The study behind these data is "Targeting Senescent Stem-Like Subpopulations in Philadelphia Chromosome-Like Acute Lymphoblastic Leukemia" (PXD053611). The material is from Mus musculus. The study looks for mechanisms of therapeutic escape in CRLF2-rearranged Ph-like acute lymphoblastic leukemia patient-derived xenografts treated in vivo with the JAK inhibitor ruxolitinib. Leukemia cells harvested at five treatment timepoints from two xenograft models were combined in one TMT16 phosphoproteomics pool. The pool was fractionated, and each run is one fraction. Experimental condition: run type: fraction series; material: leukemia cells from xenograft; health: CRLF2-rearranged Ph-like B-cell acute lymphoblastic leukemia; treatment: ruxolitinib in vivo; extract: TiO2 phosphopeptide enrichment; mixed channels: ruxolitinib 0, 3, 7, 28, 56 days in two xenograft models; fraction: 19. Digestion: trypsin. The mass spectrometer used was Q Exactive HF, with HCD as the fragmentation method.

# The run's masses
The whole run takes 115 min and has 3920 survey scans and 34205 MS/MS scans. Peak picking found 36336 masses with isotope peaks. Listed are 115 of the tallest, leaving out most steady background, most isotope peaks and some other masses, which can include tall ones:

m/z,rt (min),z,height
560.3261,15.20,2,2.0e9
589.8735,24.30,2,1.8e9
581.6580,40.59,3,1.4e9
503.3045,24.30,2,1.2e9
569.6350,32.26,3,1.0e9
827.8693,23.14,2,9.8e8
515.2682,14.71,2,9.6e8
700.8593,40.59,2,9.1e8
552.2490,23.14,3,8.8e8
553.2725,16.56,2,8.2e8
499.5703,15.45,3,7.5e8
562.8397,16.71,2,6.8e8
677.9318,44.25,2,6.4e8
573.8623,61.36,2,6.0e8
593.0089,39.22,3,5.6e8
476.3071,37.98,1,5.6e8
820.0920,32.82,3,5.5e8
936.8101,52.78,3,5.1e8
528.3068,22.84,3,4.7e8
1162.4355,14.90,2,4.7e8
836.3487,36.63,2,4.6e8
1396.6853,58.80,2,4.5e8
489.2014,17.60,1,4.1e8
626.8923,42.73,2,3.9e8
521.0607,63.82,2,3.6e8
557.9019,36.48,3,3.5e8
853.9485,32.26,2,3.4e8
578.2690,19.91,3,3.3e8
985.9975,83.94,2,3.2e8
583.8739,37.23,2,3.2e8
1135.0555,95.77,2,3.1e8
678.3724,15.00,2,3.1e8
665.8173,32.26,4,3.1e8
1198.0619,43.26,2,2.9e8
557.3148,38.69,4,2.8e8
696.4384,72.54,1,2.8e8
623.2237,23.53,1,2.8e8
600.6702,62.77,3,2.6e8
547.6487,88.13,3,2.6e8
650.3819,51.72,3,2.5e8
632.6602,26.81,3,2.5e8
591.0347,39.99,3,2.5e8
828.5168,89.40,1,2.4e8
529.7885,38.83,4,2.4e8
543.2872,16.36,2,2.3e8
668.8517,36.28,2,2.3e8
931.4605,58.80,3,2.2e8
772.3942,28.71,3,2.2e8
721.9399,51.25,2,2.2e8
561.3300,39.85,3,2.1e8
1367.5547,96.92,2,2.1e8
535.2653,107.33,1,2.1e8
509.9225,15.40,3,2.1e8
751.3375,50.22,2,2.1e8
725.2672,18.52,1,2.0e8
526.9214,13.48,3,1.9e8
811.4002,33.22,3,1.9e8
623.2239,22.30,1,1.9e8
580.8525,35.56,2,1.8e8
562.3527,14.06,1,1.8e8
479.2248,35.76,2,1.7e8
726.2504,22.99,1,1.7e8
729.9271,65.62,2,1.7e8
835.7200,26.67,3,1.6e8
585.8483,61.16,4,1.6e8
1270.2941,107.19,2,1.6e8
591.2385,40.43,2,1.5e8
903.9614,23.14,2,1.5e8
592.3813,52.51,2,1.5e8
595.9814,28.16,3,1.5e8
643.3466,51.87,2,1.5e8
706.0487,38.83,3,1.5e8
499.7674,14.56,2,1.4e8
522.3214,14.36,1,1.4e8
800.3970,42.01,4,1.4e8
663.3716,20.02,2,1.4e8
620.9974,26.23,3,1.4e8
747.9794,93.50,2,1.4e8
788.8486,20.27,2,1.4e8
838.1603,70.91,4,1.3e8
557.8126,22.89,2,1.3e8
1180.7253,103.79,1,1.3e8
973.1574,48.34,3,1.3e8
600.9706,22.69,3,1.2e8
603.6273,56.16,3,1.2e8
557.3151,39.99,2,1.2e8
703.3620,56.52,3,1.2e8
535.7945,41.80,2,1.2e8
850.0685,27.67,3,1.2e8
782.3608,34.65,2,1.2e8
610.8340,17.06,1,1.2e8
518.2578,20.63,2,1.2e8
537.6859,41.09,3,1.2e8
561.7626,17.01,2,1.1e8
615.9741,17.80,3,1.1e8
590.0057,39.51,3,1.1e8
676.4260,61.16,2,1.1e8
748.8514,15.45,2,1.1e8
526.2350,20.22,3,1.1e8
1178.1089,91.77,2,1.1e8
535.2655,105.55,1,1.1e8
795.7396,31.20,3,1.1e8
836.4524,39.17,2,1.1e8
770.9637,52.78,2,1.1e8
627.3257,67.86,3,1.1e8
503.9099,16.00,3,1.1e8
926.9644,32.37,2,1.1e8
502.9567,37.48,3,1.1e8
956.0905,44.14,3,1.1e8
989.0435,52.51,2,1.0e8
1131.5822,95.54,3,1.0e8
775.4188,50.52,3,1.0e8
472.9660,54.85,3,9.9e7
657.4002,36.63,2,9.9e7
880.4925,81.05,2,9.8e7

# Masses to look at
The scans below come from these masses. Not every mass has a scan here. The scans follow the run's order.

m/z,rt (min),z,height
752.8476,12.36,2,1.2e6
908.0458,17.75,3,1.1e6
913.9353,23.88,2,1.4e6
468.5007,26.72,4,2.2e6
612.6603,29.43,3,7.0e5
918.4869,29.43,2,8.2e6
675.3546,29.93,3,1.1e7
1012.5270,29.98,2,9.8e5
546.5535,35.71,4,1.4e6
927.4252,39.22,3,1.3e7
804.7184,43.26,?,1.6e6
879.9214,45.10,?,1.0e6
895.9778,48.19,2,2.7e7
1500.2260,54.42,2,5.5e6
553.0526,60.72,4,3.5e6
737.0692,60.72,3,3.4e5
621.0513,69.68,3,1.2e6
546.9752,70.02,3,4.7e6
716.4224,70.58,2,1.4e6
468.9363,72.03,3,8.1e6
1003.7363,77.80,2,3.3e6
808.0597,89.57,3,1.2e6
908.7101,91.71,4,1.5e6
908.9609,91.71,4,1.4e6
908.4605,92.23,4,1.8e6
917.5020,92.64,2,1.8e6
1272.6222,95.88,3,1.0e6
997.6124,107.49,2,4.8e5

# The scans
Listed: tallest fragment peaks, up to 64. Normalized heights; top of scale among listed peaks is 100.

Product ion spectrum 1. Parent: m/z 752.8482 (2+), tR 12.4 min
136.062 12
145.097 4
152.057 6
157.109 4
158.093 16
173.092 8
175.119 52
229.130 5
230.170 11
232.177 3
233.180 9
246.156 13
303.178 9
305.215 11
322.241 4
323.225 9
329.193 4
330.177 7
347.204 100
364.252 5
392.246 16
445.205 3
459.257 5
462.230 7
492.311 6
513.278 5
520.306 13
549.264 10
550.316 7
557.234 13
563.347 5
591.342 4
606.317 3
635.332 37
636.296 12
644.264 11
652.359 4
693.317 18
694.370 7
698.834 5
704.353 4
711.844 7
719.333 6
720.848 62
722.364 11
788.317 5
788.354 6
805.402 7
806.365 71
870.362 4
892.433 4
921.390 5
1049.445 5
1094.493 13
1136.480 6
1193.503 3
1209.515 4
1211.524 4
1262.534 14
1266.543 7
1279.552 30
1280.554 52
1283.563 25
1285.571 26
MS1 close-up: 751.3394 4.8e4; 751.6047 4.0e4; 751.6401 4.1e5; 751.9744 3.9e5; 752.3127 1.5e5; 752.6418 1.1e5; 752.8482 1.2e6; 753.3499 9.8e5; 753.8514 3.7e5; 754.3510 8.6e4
Peak assignments:
175.119,y1 +R
246.156,y2 +A
347.204,y3 +T
462.230,y4 +D
549.264,y5 +S
636.296,y6 +S
870.362,y8 +SM[Oxidation]
557.234,y10^2 +QD
392.246,b1 +[TMTpro]-S
520.306,b2 +Q
635.332,b3 +D
722.364,b4 +S
157.109,y1-H2O
158.093,y1-NH3
229.130,y2-NH3
329.193,y3-H2O
330.177,y3-NH3
445.205,y4-NH3
719.333,y7-CH4SO
806.365,y8-CH4SO
921.390,y9-CH4SO
1049.445,y10-CH4SO
704.353,b4-H2O
805.402,b5-CH4SO
892.433,b6-CH4SO
1094.493,b8-CH4SO
364.252,a1
492.311,a2
694.370,a4
720.848,precursor-CH4SO^2
305.215,tag ion
Putative peptide: [TMTpro]-SQDSM[Oxidation]SSDTAR
Certainty: near certain

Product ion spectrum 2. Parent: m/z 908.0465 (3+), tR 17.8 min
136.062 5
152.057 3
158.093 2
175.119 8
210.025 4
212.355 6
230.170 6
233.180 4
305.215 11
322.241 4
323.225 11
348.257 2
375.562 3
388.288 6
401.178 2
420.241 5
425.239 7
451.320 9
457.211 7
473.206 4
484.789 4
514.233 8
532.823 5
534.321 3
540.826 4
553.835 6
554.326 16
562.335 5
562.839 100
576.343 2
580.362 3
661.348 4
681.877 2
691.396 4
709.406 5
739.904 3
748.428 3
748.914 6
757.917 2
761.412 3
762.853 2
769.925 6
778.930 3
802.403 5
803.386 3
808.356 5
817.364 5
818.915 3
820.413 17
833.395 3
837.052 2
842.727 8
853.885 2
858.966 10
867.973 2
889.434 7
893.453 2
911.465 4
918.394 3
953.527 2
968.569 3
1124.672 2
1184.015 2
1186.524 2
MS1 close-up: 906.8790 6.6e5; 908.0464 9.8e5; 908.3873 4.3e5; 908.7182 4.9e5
Peak assignments:
451.320,y1 +K[TMTpro]
580.362,y2 +E
709.406,y3 +E
420.241,b1 +[TMTpro]-D
576.343,b2 +R
820.413,b4 +ED
691.396,y3-H2O
893.453,y5-H3PO4
802.403,b4-H2O
803.386,b4-NH3
889.434,b5-H3PO4
817.364,b11-H3PO4^2
305.215,tag ion
Putative peptide: [TMTpro]-DREDS[Phospho]PERC[Carbamidomethyl]SDS[Phospho]DEEK[TMTpro]
Certainty: likely
Also possible: [TMTpro]-DREDS[Phospho]PERC[Carbamidomethyl]S[Phospho]DSDEEK[TMTpro] (long shot); [TMTpro]-DREDSPERC[Carbamidomethyl]S[Phospho]DS[Phospho]DEEK[TMTpro] (long shot)

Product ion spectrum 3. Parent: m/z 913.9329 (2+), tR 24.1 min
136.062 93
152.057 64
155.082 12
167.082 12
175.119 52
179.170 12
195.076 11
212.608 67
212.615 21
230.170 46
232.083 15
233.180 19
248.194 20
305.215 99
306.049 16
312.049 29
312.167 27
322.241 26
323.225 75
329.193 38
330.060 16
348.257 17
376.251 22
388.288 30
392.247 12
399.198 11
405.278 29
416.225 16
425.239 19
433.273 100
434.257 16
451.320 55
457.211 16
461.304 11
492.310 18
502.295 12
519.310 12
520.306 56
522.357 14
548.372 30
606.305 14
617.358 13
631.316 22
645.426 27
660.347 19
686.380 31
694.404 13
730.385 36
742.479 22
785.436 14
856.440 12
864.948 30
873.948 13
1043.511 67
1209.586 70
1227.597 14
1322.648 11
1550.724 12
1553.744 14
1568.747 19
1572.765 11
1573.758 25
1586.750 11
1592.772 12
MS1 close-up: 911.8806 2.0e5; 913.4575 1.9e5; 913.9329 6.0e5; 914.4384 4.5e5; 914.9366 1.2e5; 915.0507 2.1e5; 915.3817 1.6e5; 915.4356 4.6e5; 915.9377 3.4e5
Peak assignments:
175.119,y1 +R
329.193,y3 +PG
416.225,y4 +S
631.316,y6 +SQ
730.385,y7 +V
1043.511,y10 +PSE
433.273,b1 +[TMTpro]-Q
520.306,b2 +S
617.358,b3 +P
312.167,y3-NH3
399.198,y4-NH3
1209.586,y12-H3PO4
502.295,b2-H2O
686.380,b4-H3PO4
405.278,a1
492.310,a2
864.948,precursor-H3PO4^2
305.215,tag ion
Putative peptide: [TMTpro]-QSPS[Phospho]PSEVSQSPGR
Certainty: near certain

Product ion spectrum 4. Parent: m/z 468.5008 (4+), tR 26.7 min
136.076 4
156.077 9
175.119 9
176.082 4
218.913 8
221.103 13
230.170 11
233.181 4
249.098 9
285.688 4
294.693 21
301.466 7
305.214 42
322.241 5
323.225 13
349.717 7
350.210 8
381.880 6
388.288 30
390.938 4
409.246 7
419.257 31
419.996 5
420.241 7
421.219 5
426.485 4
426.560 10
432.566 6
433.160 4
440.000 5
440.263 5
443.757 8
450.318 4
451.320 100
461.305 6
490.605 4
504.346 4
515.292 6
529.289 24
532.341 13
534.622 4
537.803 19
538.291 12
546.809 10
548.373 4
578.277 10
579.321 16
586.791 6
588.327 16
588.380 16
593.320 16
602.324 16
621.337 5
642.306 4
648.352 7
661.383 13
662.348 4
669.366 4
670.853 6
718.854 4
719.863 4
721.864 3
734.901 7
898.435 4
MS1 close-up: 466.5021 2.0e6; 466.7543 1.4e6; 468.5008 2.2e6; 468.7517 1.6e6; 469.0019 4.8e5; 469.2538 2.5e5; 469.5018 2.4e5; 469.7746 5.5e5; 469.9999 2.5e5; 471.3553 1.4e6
Peak assignments:
451.320,y1 +K[TMTpro]
588.380,y2 +H
294.693,y2^2
419.257,b1 +[TMTpro]-N
532.341,b2 +L
661.383,b3 +E
409.246,b4^2 +R
578.277,b7^2 +S[Phospho]GN
642.306,b8^2 +Q
350.210,y3-NH3^2
621.337,y8-H3PO4^2
443.757,b5-H3PO4^2
529.289,b7-H3PO4^2
593.320,b8-H3PO4^2
504.346,a2
305.214,tag ion
Putative peptide: [TMTpro]-NLERS[Phospho]GNQHK[TMTpro]
Certainty: near certain

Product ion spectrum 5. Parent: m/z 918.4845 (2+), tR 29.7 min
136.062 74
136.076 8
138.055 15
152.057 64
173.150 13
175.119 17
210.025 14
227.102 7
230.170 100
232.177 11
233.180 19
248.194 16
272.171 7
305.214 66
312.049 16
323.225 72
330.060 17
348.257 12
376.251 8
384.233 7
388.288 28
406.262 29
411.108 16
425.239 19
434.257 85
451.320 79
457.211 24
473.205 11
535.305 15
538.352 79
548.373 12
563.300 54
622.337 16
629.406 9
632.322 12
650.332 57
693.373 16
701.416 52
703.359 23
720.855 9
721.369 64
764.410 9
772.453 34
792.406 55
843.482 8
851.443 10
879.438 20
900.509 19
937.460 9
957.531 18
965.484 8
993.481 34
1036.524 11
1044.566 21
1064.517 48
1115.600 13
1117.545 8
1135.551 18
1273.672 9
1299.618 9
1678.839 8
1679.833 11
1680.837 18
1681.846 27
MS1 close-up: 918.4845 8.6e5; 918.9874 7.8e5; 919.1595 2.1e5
Peak assignments:
451.320,y1 +K[TMTpro]
538.352,y2 +S
701.416,y3 +Y
772.453,y4 +A
843.482,y5 +A
900.509,y6 +G
957.531,y7 +G
1044.566,y8 +S
1115.600,y9 +A
1273.672,y11 +SA
434.257,b1 +[TMTpro]-E
563.300,b2 +E
650.332,b3 +S
721.369,b4 +A
792.406,b5 +A
879.438,b6 +S
993.481,b8 +GG
1064.517,b9 +A
1135.551,b10 +A
632.322,b3-H2O
703.359,b4-H2O
1117.545,b10-H2O
406.262,a1
535.305,a2
622.337,a3
693.373,a4
764.410,a5
851.443,a6
965.484,a8
1036.524,a9
136.076,imm(Y)
305.214,tag ion
Putative peptide: [TMTpro]-EESAASGGAAYSK[TMTpro]
Certainty: near certain

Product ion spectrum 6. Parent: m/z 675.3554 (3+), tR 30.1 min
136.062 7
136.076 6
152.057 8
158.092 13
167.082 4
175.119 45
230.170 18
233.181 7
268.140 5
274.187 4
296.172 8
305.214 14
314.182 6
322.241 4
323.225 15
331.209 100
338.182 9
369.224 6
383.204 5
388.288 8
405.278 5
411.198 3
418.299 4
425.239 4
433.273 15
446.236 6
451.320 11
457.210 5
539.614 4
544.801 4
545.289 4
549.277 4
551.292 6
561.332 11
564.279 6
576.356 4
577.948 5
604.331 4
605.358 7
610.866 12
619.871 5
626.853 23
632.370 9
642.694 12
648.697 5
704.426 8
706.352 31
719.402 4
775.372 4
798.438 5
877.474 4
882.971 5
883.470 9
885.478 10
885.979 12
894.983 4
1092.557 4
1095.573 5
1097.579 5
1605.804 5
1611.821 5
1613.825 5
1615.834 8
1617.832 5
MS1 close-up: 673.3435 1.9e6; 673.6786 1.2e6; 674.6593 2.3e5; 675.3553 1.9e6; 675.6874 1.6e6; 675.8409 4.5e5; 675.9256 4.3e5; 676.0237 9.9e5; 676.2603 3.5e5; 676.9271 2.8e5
Peak assignments:
175.119,y1 +R
274.187,y2 +V
331.209,y3 +G
446.236,y4 +N[Deamidated]
433.273,b1 +[TMTpro]-Q
561.332,b2 +Q
632.370,b3 +A
719.402,b4 +S
576.356,b5^2 +K[TMTpro]
619.871,b6^2 +S
158.092,y1-NH3
314.182,y3-NH3
610.866,b6-H2O^2
405.278,a1
642.694,precursor-H3PO4^3
704.426,internal SK[TMTpro]SP
136.076,imm(Y)
305.214,tag ion
Putative peptide: [TMTpro]-QQASK[TMTpro]SPY[Phospho]N[Deamidated]GVR
Certainty: very likely

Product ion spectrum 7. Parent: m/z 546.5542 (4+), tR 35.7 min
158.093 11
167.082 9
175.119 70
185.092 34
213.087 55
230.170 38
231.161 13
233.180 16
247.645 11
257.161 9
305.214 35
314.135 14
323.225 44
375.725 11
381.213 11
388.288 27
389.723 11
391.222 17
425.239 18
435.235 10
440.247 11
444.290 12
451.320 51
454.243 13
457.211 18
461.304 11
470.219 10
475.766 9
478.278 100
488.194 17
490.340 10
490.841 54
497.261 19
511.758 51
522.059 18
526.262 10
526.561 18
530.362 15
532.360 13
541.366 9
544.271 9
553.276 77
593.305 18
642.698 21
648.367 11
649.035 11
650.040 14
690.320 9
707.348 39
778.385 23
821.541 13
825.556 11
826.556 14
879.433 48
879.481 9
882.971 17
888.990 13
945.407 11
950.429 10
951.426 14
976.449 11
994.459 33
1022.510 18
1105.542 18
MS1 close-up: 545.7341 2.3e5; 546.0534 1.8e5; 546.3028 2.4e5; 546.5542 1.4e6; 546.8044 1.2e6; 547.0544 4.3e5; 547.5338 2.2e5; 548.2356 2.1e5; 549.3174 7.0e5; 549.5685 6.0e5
Peak assignments:
451.320,y1 +K[TMTpro]
490.841,y3^2 +PK[TMTpro]
231.161,b1^2 +[TMTpro]-R
389.723,b4^2 +TSE
454.243,b5^2 +E
1022.510,b6 +D
511.758,b6^2
532.360,y4-H3PO4^2
381.213,b4-NH3^2
1105.542,b7-H3PO4
553.276,b7-H3PO4^2
522.059,precursor-H3PO4^4
305.214,tag ion
Putative peptide: [TMTpro]-RTSEEDT[Phospho]PK[TMTpro]K[TMTpro]
Certainty: near certain

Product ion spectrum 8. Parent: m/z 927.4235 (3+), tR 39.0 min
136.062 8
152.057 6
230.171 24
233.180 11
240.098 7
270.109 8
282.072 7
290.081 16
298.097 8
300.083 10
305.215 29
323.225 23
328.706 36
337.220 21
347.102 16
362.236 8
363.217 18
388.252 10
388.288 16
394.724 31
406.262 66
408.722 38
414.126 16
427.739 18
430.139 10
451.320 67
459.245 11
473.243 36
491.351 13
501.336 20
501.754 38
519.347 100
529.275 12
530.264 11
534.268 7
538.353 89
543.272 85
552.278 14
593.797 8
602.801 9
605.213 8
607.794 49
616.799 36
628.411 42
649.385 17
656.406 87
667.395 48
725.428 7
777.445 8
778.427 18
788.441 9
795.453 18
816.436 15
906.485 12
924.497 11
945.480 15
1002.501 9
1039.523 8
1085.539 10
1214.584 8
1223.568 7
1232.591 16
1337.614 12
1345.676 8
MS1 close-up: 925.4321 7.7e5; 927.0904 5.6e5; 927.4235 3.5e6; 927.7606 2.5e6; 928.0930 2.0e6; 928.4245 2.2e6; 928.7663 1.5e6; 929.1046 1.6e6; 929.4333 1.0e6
Peak assignments: none
Putative peptide: unknown

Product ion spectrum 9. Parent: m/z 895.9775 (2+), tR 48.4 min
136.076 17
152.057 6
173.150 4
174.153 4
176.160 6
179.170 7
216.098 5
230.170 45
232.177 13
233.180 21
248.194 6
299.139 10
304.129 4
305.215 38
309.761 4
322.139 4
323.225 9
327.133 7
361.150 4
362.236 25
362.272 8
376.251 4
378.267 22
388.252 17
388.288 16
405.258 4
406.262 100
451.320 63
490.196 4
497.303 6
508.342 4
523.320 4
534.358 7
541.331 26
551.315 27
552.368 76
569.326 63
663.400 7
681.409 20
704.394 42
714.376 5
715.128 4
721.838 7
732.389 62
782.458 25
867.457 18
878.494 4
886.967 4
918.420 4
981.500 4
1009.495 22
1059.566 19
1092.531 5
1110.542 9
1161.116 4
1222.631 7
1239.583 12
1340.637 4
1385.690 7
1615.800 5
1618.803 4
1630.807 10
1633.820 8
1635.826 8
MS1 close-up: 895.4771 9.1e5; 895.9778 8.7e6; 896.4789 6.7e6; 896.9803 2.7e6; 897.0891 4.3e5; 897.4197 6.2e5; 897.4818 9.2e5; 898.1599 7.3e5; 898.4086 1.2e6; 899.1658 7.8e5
Peak assignments:
451.320,y1 +K[TMTpro]
552.368,y2 +T
681.409,y3 +E
782.458,y4 +T
1059.566,y6 +YN
1222.631,y7 +Y
1385.690,y8 +Y
406.262,b1 +[TMTpro]-T
569.326,b2 +Y
732.389,b3 +Y
1009.495,b5 +YN
1110.542,b6 +T
1239.583,b7 +E
1340.637,b8 +T
534.358,y2-H2O
663.400,y3-H2O
878.494,y5-H2O
551.315,b2-H2O
714.376,b3-H2O
1092.531,b6-H2O
378.267,a1
541.331,a2
704.394,a3
981.500,a5
886.967,precursor-H2O^2
216.098,internal NT
299.139,internal YY-CO
327.133,internal YY
490.196,internal YYY
136.076,imm(Y)
305.215,tag ion
Putative peptide: [TMTpro]-TYYYNTETK[TMTpro]
Certainty: near certain

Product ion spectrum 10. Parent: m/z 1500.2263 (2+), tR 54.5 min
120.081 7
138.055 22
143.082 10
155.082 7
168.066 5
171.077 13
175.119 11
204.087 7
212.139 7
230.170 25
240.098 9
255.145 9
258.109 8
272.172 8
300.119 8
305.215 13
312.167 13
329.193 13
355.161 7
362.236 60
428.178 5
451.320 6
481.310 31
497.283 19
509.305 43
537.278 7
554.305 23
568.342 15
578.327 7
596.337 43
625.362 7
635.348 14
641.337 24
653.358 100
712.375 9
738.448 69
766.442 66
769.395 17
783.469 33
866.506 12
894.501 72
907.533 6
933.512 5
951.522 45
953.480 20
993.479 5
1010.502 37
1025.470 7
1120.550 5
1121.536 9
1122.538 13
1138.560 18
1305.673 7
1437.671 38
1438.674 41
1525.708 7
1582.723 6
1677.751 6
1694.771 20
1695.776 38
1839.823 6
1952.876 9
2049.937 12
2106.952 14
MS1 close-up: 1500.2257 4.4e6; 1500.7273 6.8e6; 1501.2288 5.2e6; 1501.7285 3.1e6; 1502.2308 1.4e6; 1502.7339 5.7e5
Peak assignments:
175.119,y1 +R
272.172,y2 +P
329.193,y3 +G
497.283,y5 +PA
554.305,y6 +G
641.337,y7 +S
712.375,y8 +A
769.395,y9 +G
953.480,y11 +PS
1010.502,y12 +G
1138.560,y13 +Q
1437.671,y16 +P[Oxidation]GE
1694.771,y19 +P[Oxidation]GS
362.236,b1 +[TMTpro]-G
509.305,b2 +F
596.337,b3 +S
653.358,b4 +G
766.442,b5 +L
894.501,b6 +Q
951.522,b7 +G
1305.673,b11
255.145,y2-NH3
312.167,y3-NH3
537.278,y6-NH3
993.479,y12-NH3
1120.550,y13-H2O
1121.536,y13-NH3
1677.751,y19-NH3
578.327,b3-H2O
635.348,b4-H2O
933.512,b7-H2O
481.310,a2
568.342,a3
625.362,a4
738.448,a5
866.506,a6
143.082,internal P[Oxidation]G-CO
155.082,internal GP
171.077,internal P[Oxidation]G
240.098,internal EQ-H2O
258.109,internal EQ
300.119,internal P[Oxidation]GE
355.161,internal PP[Oxidation]GS
428.178,internal P[Oxidation]GEQ
120.081,imm(F)
305.215,tag ion
1122.538,y13-NH3 13C
1438.674,y16 13C
1695.776,y19 13C
Putative peptide: [TMTpro]-GFSGLQGPP[Oxidation]GSP[Oxidation]GSP[Oxidation]GEQGPSGASGPAGPR
Certainty: likely

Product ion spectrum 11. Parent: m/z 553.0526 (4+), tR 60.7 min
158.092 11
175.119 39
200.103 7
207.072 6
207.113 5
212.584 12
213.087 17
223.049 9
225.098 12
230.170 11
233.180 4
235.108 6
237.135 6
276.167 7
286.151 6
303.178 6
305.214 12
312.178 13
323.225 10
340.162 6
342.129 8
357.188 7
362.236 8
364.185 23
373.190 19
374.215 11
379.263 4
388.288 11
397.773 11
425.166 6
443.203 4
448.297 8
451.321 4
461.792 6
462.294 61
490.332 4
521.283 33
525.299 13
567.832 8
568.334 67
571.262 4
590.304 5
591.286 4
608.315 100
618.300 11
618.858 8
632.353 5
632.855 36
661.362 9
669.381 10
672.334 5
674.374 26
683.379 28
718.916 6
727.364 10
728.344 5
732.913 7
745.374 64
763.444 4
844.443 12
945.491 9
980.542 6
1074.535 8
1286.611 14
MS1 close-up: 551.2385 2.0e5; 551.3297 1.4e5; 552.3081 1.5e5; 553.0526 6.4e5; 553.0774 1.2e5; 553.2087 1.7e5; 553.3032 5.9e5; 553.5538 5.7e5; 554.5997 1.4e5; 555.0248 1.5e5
Peak assignments:
175.119,y1 +R
303.178,y2 +Q
374.215,y3 +A
521.283,y4 +F
608.315,y5 +S
745.374,y6 +H
373.190,y6^2
844.443,y7 +V
945.491,y8 +T
1074.535,y9 +E
1286.611,y11 +PD
362.236,b1 +[TMTpro]-G
397.773,b2^2 +K[TMTpro]
462.294,b3^2 +E
568.334,b5^2 +PD
632.855,b6^2 +E
683.379,b7^2 +T
732.913,b8^2 +V
158.092,y1-NH3
286.151,y2-NH3
357.188,y3-NH3
590.304,y5-H2O
591.286,y5-NH3
727.364,y6-H2O
728.344,y6-NH3
364.185,y6-H2O^2
674.374,b7-H2O^2
200.103,internal AQ
207.113,internal SF-CO
213.087,internal PD
225.098,internal HS
235.108,internal SF
237.135,internal VH
342.129,internal EPD
443.203,internal HSFA
305.214,tag ion
Putative peptide: [TMTpro]-GK[TMTpro]EPDETVHSFAQR
Certainty: near certain

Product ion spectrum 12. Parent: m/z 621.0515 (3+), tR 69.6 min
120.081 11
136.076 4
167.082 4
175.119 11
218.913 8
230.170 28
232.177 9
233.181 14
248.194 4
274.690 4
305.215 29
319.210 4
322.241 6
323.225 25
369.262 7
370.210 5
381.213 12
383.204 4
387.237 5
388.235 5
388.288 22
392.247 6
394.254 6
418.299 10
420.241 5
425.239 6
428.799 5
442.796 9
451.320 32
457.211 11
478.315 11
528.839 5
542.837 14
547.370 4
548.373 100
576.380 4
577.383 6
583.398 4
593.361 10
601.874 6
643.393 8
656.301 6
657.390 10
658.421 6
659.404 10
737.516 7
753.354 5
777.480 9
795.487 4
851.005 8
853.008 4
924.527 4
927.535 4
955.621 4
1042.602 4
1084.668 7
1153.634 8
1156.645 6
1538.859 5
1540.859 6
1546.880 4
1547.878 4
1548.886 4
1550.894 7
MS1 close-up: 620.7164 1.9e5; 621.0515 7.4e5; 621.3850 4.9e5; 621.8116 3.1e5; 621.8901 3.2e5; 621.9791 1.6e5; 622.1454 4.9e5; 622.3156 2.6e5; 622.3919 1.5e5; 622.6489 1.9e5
Peak assignments: none
Putative peptide: no reliable match

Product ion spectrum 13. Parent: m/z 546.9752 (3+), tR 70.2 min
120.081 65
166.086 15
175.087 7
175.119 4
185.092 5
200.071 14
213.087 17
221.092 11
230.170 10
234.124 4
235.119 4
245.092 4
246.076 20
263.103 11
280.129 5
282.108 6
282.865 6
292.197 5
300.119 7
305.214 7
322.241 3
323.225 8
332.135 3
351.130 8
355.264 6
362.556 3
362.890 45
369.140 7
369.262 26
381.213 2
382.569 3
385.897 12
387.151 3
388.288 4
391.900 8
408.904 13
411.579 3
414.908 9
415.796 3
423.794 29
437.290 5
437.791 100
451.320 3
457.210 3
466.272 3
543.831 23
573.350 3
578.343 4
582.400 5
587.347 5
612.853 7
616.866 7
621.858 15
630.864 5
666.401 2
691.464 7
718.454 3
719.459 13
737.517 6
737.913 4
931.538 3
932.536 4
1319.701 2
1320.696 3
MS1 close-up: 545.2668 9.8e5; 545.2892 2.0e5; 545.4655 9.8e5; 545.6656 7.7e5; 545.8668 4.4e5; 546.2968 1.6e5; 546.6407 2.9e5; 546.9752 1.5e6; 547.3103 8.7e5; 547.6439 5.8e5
Peak assignments:
166.086,y1 +F
280.129,y2 +N
737.517,b1 +[TMTpro]-K[TMTpro]
369.262,b1^2
437.791,b2^2 +H
543.831,b4^2 +PD
587.347,b5^2 +S
630.864,b6^2 +S
263.103,y2-NH3
578.343,b5-H2O^2
621.858,b6-H2O^2
185.092,internal PD-CO
213.087,internal PD
235.119,internal HP
282.108,internal PDS-H2O
300.119,internal PDS
387.151,internal PDSS
120.081,imm(F)
305.214,tag ion
Putative peptide: [TMTpro]-K[TMTpro]HPDSSVNF
Certainty: near certain

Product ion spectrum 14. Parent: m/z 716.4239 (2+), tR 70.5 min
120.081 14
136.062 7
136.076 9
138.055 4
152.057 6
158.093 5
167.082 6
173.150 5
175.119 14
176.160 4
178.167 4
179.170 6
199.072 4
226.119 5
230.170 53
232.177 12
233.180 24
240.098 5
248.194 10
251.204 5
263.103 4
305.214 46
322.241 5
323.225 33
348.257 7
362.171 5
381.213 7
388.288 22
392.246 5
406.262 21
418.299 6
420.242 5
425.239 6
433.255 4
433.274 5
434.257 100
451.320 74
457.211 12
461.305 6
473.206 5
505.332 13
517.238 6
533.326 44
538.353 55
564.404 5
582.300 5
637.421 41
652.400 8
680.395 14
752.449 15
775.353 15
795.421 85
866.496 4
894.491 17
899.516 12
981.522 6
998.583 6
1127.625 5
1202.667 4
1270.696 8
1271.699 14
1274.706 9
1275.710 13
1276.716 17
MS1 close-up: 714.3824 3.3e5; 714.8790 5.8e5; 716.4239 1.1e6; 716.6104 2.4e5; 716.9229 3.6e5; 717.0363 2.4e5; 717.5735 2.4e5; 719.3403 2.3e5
Peak assignments:
451.320,y1 +K[TMTpro]
538.353,y2 +S
637.421,y3 +V
752.449,y4 +N[Deamidated]
899.516,y5 +F
998.583,y6 +V
434.257,b1 +[TMTpro]-E
533.326,b2 +V
680.395,b3 +F
795.421,b4 +N[Deamidated]
894.491,b5 +V
981.522,b6 +S
406.262,a1
505.332,a2
652.400,a3
866.496,a5
263.103,internal FN[Deamidated]
362.171,internal VFN[Deamidated]
120.081,imm(F)
305.214,tag ion
Putative peptide: [TMTpro]-EVFN[Deamidated]VSK[TMTpro]
Certainty: near certain

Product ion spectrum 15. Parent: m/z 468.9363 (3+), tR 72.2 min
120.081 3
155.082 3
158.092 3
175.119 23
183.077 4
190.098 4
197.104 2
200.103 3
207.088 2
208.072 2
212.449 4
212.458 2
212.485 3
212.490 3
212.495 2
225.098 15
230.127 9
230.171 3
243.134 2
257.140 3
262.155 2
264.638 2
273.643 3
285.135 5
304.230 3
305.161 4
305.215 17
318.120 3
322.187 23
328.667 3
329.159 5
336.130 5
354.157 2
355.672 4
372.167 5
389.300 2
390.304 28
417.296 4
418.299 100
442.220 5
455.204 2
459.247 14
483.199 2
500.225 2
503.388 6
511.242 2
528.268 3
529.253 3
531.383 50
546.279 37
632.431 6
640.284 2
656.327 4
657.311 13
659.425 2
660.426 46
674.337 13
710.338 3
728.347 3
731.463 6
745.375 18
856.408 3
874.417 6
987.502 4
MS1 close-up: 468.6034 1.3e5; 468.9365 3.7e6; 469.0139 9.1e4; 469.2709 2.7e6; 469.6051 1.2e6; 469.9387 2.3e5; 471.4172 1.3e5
Peak assignments:
175.119,y1 +R
322.187,y2 +F
459.247,y3 +H
230.127,y3^2
546.279,y4 +S
273.643,y4^2
674.337,y5 +Q
745.375,y6 +A
874.417,y7 +E
987.502,y8 +L
418.299,b1 +[TMTpro]-L
531.383,b2 +L
660.426,b3 +E
731.463,b4 +A
158.092,y1-NH3
305.161,y2-NH3
442.220,y3-NH3
528.268,y4-H2O
529.253,y4-NH3
264.638,y4-H2O^2
656.327,y5-H2O
657.311,y5-NH3
328.667,y5-H2O^2
329.159,y5-NH3^2
728.347,y6-NH3
856.408,y7-H2O
390.304,a1
503.388,a2
632.431,a3
197.104,internal SH-CO
200.103,internal AQ
207.088,internal SH-H2O
225.098,internal SH
243.134,internal LE
257.140,internal HF-CO
285.135,internal HF
354.157,internal SHF-H2O
372.167,internal SHF
500.225,internal QSHF
120.081,imm(F)
305.215,tag ion
Putative peptide: [TMTpro]-LLEAQSHFR
Certainty: near certain

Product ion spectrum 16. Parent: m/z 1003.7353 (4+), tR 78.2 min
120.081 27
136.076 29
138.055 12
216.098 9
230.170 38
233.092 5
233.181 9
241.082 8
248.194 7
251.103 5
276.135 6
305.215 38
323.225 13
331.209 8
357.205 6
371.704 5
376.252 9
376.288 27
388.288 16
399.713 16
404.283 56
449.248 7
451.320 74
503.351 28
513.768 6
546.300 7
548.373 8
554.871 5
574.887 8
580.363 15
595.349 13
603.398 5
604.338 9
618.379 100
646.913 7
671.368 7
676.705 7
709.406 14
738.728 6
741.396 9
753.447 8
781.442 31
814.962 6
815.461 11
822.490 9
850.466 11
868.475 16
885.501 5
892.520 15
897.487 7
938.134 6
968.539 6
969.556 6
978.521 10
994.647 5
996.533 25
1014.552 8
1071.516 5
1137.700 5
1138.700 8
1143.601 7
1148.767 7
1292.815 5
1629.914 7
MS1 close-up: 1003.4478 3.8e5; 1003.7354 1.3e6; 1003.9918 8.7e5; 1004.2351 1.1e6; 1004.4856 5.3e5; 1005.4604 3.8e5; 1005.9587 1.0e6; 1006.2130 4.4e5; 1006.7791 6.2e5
Peak assignments:
451.320,y1 +K[TMTpro]
1148.767,y5
574.887,y5^2
603.398,y6^2 +G
1292.815,y7 +S
646.913,y7^2
892.520,y11^2
595.349,y11^3
1014.552,y13^2 +ED
676.705,y13^3
738.728,y15^3 +AD
404.283,b1 +[TMTpro]-V
503.351,b2 +V
618.379,b3 +D
781.442,b4 +Y
868.475,b5 +S
996.533,b6 +Q
1143.601,b7 +F
850.466,b5-H2O
978.521,b6-H2O
376.288,a1
753.447,a4
968.539,a6
216.098,internal SQ
233.092,internal YS-H2O
251.103,internal YS
276.135,internal QF
120.081,imm(F)
136.076,imm(Y)
305.215,tag ion
Putative peptide: [TMTpro]-VVDYSQFQES[Phospho]DDADEDYGRDSGPPAK[TMTpro]K[TMTpro] isolated at M+1
Certainty: near certain

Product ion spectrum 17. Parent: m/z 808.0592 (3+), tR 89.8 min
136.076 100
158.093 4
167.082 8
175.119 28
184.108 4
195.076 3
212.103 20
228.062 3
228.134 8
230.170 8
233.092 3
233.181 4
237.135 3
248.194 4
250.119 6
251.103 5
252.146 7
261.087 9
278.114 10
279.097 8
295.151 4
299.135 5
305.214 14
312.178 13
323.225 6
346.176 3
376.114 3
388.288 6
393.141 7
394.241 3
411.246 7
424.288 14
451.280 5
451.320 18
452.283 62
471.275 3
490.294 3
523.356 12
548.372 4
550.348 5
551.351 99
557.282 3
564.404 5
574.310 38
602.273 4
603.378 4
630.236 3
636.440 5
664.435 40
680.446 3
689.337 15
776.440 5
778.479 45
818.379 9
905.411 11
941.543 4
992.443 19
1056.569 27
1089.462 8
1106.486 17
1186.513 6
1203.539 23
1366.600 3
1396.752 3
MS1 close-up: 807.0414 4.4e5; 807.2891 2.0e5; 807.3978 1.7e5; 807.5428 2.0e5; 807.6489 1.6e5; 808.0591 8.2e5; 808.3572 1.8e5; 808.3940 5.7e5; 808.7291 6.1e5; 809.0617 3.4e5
Peak assignments:
175.119,y1 +R
312.178,y2 +H
411.246,y3 +V
574.310,y4 +Y
689.337,y5 +D
818.379,y6 +E
905.411,y7 +S
992.443,y8 +S
1106.486,y9 +N
1203.539,y10 +P
602.273,y10^2
1366.600,y11 +Y
452.283,b1 +[TMTpro]-F
551.351,b2 +V
664.435,b3 +I
778.479,b4 +N
941.543,b5 +Y
1056.569,b6 +D
158.093,y1-NH3
295.151,y2-NH3
557.282,y4-NH3
1089.462,y9-NH3
1186.513,y10-NH3
424.288,a1
523.356,a2
636.440,a3
184.108,internal PN-CO
212.103,internal PN
228.134,internal IN
237.135,internal VH
250.119,internal NY-CO
251.103,internal YD-CO
278.114,internal NY
279.097,internal YD
299.135,internal PNS
393.141,internal NYD
630.236,internal PNSSED
136.076,imm(Y)
305.214,tag ion
Putative peptide: [TMTpro]-FVINYDYPNSSEDYVHR
Certainty: near certain

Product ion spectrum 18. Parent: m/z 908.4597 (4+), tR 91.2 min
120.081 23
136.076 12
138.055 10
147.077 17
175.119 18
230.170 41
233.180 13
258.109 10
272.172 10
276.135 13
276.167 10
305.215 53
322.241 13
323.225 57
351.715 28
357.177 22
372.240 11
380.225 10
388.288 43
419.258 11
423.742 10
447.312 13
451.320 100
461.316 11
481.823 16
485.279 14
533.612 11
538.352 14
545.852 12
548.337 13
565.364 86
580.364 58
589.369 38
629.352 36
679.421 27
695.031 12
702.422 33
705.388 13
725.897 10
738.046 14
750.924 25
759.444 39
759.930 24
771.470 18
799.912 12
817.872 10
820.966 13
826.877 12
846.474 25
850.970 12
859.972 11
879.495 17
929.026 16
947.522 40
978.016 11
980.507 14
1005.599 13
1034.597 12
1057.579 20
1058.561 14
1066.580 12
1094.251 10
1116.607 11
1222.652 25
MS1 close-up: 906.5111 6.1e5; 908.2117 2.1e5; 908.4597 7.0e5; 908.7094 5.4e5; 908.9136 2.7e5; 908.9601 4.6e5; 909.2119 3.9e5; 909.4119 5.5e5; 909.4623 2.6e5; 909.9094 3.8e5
Peak assignments:
451.320,y1 +K[TMTpro]
565.364,y2 +N
702.422,y3 +H
351.715,y3^2
759.444,y4 +G
380.225,y4^2
846.474,y5 +S
423.742,y5^2
947.522,y6 +T
1222.652,y8 +FQ
447.312,b2^2 +[TMTpro]-K[TMTpro]R
548.337,y2-NH3
1057.579,y7-H2O
1058.561,y7-NH3
481.823,b3-H3PO4^2
545.852,b4-H3PO4^2
629.352,b5-H3PO4^2
799.912,b8-H3PO4^2
978.016,b12-H3PO4^2
258.109,internal QE
276.135,internal FQ
357.177,internal VQE
120.081,imm(F)
305.215,tag ion
Putative peptide: [TMTpro]-K[TMTpro]RS[Phospho]QS[Phospho]PEDLSGVQEVFQTSGHNK[TMTpro]
Certainty: very likely
Also possible: [TMTpro]-K[TMTpro]RS[Phospho]QSPEDLS[Phospho]GVQEVFQTSGHNK[TMTpro] (long shot)

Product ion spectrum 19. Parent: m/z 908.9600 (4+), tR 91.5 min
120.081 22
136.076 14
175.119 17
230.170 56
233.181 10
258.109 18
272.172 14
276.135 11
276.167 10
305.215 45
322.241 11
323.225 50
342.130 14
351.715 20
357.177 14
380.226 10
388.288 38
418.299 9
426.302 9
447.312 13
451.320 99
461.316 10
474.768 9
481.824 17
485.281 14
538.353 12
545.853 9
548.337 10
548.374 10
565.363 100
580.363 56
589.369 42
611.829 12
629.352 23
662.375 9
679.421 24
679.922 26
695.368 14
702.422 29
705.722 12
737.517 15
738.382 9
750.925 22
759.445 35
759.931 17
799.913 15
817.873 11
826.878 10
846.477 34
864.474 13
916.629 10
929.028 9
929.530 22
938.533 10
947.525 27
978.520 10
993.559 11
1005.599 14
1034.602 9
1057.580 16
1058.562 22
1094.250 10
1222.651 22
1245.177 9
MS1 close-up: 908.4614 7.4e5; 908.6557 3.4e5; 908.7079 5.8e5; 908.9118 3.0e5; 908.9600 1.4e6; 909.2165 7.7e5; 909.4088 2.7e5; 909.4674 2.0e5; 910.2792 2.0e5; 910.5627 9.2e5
Peak assignments:
451.320,y1 +K[TMTpro]
565.363,y2 +N
702.422,y3 +H
351.715,y3^2
759.445,y4 +G
380.226,y4^2
846.477,y5 +S
947.525,y6 +T
1222.651,y8 +FQ
611.829,y8^2
737.517,b1 +[TMTpro]-K[TMTpro]
447.312,b2^2 +R
548.337,y2-NH3
1057.580,y7-H2O
1058.562,y7-NH3
481.824,b3-H3PO4^2
545.853,b4-H3PO4^2
629.352,b5-H3PO4^2
799.913,b8-H3PO4^2
258.109,internal QE
276.135,internal FQ
342.130,internal PED
357.177,internal VQE
120.081,imm(F)
305.215,tag ion
Putative peptide: [TMTpro]-K[TMTpro]RS[Phospho]QS[Phospho]PEDLSGVQEVFQTSGHNK[TMTpro] isolated at M+2
Certainty: very likely
Also possible: [TMTpro]-K[TMTpro]RS[Phospho]QSPEDLS[Phospho]GVQEVFQTSGHNK[TMTpro] isolated at M+2 (long shot)

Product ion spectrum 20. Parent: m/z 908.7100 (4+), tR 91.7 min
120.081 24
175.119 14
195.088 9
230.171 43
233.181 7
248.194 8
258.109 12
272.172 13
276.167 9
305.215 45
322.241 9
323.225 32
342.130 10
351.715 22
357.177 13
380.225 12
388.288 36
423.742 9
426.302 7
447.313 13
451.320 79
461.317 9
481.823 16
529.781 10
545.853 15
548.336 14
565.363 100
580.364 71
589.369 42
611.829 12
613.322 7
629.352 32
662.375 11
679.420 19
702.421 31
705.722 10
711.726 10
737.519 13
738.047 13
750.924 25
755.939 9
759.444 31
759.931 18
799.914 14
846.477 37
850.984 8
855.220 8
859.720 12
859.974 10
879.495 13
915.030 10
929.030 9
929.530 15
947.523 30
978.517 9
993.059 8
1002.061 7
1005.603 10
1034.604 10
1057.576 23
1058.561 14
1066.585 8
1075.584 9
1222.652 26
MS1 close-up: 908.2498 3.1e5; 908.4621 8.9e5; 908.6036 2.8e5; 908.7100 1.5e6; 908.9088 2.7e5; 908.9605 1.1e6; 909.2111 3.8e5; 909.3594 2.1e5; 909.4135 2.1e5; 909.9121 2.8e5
Peak assignments:
451.320,y1 +K[TMTpro]
565.363,y2 +N
702.421,y3 +H
351.715,y3^2
759.444,y4 +G
380.225,y4^2
846.477,y5 +S
423.742,y5^2
947.523,y6 +T
1075.584,y7 +Q
1222.652,y8 +F
611.829,y8^2
737.519,b1 +[TMTpro]-K[TMTpro]
447.313,b2^2 +R
548.336,y2-NH3
1057.576,y7-H2O
1058.561,y7-NH3
529.781,y7-NH3^2
481.823,b3-H3PO4^2
545.853,b4-H3PO4^2
629.352,b5-H3PO4^2
799.914,b8-H3PO4^2
195.088,internal GH
258.109,internal QE
342.130,internal PED
357.177,internal VQE
120.081,imm(F)
305.215,tag ion
Putative peptide: [TMTpro]-K[TMTpro]RS[Phospho]QS[Phospho]PEDLSGVQEVFQTSGHNK[TMTpro] isolated at M+1
Certainty: very likely
Also possible: [TMTpro]-K[TMTpro]RS[Phospho]QSPEDLS[Phospho]GVQEVFQTSGHNK[TMTpro] isolated at M+1 (long shot)

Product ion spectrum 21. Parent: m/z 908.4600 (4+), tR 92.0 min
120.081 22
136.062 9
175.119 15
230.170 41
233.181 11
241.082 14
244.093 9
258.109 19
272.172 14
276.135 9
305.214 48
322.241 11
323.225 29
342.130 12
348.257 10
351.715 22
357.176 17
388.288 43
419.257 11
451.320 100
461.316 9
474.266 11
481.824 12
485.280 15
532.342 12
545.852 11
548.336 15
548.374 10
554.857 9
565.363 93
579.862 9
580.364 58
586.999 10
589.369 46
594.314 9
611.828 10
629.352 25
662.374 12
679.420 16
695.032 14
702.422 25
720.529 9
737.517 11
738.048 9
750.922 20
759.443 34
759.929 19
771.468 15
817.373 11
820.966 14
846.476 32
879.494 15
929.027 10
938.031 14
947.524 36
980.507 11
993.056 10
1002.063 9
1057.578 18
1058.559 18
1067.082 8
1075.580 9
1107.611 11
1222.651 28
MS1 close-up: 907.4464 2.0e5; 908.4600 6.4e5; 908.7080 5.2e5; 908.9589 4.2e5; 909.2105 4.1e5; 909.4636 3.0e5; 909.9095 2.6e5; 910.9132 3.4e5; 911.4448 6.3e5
Peak assignments:
451.320,y1 +K[TMTpro]
565.363,y2 +N
702.422,y3 +H
351.715,y3^2
759.443,y4 +G
846.476,y5 +S
947.524,y6 +T
474.266,y6^2
1075.580,y7 +Q
1222.651,y8 +F
611.828,y8^2
737.517,b1 +[TMTpro]-K[TMTpro]
548.336,y2-NH3
1057.578,y7-H2O
1058.559,y7-NH3
481.824,b3-H3PO4^2
545.852,b4-H3PO4^2
589.369,b5-H3PO4^2
629.352,b5-H2O^2
759.929,b8-H3PO4^2
258.109,internal QE
276.135,internal FQ
342.130,internal PED
357.176,internal VQE
120.081,imm(F)
305.214,tag ion
Putative peptide: [TMTpro]-K[TMTpro]RS[Phospho]QSPEDLS[Phospho]GVQEVFQTSGHNK[TMTpro]
Certainty: toss-up
Also possible: [TMTpro]-K[TMTpro]RSQS[Phospho]PEDLS[Phospho]GVQEVFQTSGHNK[TMTpro] (long shot); [TMTpro]-K[TMTpro]RS[Phospho]QS[Phospho]PEDLSGVQEVFQTSGHNK[TMTpro] (long shot)

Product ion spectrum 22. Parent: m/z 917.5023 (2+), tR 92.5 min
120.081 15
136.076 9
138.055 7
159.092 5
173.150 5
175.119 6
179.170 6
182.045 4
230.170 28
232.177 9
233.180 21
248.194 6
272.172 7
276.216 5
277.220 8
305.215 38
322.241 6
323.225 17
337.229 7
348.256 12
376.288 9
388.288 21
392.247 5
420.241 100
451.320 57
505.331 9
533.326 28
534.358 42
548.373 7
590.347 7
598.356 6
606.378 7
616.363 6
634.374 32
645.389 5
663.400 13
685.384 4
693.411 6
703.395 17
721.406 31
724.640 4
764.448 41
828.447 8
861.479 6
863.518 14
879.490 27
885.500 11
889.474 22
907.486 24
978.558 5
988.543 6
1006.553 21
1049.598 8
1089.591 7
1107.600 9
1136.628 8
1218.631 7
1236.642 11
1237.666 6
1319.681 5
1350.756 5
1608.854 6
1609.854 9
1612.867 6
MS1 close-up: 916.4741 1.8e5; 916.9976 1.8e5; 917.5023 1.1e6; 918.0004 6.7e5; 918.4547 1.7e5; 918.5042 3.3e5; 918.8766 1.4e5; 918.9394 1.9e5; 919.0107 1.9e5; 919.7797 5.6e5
Peak assignments:
451.320,y1 +K[TMTpro]
598.356,y2 +M[Oxidation]
828.447,y4 +TE
420.241,b1 +[TMTpro]-D
533.326,b2 +L
634.374,b3 +T
721.406,b4 +S
907.486,b5 +W
1006.553,b6 +V
1107.600,b7 +T
1236.642,b8 +E
534.358,y2-CH4SO
663.400,y3-CH4SO
764.448,y4-CH4SO
863.518,y5-CH4SO
1049.598,y6-CH4SO
1136.628,y7-CH4SO
1350.756,y9-CH4SO
616.363,b3-H2O
703.395,b4-H2O
889.474,b5-H2O
988.543,b6-H2O
1089.591,b7-H2O
1218.631,b8-H2O
1319.681,b9-CH4SO
392.247,a1
505.331,a2
606.378,a3
693.411,a4
879.490,a5
978.558,a6
885.500,precursor-CH4SO^2
159.092,imm(W)
305.215,tag ion
Putative peptide: [TMTpro]-DLTSWVTEM[Oxidation]K[TMTpro]
Certainty: near certain

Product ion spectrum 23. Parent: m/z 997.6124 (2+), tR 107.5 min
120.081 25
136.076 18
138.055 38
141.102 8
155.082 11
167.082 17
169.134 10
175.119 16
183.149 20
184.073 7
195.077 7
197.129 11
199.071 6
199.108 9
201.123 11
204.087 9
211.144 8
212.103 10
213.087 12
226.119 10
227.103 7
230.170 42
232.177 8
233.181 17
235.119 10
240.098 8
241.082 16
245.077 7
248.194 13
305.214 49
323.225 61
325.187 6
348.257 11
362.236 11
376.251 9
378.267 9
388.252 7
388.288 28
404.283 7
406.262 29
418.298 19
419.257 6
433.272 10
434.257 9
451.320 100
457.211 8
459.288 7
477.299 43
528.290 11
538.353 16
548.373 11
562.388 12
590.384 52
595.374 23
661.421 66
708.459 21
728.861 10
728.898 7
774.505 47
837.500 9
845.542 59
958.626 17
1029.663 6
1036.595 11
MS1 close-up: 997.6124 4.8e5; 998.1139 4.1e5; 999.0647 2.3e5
Peak assignments:
451.320,y1 +K[TMTpro]
538.353,y2 +S
595.374,y3 +G
708.459,y4 +L
837.500,y5 +E
1036.595,y7 +AQ
406.262,b1 +[TMTpro]-T
477.299,b2 +A
590.384,b3 +L
661.421,b4 +A
774.505,b5 +L
845.542,b6 +A
958.626,b7 +I
1029.663,b8 +A
459.288,b2-H2O
378.267,a1
562.388,a3
305.214,tag ion
Putative peptide: [TMTpro]-TALALAIAQELGSK[TMTpro]
Certainty: near certain

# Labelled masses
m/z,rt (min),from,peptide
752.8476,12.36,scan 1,[TMTpro]-SQDSM[Oxidation]SSDTAR
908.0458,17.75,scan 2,[TMTpro]-DREDS[Phospho]PERC[Carbamidomethyl]SDS[Phospho]DEEK[TMTpro] (site uncertain)
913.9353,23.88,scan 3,[TMTpro]-QSPS[Phospho]PSEVSQSPGR
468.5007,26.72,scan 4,[TMTpro]-NLERS[Phospho]GNQHK[TMTpro]
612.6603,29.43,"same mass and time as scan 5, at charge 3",[TMTpro]-EESAASGGAAYSK[TMTpro]
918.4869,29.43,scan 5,[TMTpro]-EESAASGGAAYSK[TMTpro]
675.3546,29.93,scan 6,[TMTpro]-QQASK[TMTpro]SPY[Phospho]N[Deamidated]GVR
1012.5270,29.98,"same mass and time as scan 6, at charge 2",[TMTpro]-QQASK[TMTpro]SPY[Phospho]N[Deamidated]GVR
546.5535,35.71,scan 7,[TMTpro]-RTSEEDT[Phospho]PK[TMTpro]K[TMTpro]
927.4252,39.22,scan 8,unassigned
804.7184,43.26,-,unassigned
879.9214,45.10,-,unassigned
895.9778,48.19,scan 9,[TMTpro]-TYYYNTETK[TMTpro]
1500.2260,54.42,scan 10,[TMTpro]-GFSGLQGPP[Oxidation]GSP[Oxidation]GSP[Oxidation]GEQGPSGASGPAGPR (uncertain)
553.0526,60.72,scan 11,[TMTpro]-GK[TMTpro]EPDETVHSFAQR
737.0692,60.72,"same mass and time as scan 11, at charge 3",[TMTpro]-GK[TMTpro]EPDETVHSFAQR
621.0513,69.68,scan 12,unassigned
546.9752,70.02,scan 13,[TMTpro]-K[TMTpro]HPDSSVNF
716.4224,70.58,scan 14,[TMTpro]-EVFN[Deamidated]VSK[TMTpro]
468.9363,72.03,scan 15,[TMTpro]-LLEAQSHFR
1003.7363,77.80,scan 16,[TMTpro]-VVDYSQFQES[Phospho]DDADEDYGRDSGPPAK[TMTpro]K[TMTpro] isolated at M+1
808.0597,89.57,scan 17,[TMTpro]-FVINYDYPNSSEDYVHR
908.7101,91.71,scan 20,[TMTpro]-K[TMTpro]RS[Phospho]QS[Phospho]PEDLSGVQEVFQTSGHNK[TMTpro] isolated at M+1 (site uncertain)
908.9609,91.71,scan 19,[TMTpro]-K[TMTpro]RS[Phospho]QS[Phospho]PEDLSGVQEVFQTSGHNK[TMTpro] isolated at M+2 (site uncertain)
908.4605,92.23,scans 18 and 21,[TMTpro]-K[TMTpro]RS[Phospho]QS[Phospho]PEDLSGVQEVFQTSGHNK[TMTpro] (site uncertain)
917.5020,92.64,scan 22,[TMTpro]-DLTSWVTEM[Oxidation]K[TMTpro]
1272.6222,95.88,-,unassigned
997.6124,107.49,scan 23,[TMTpro]-TALALAIAQELGSK[TMTpro]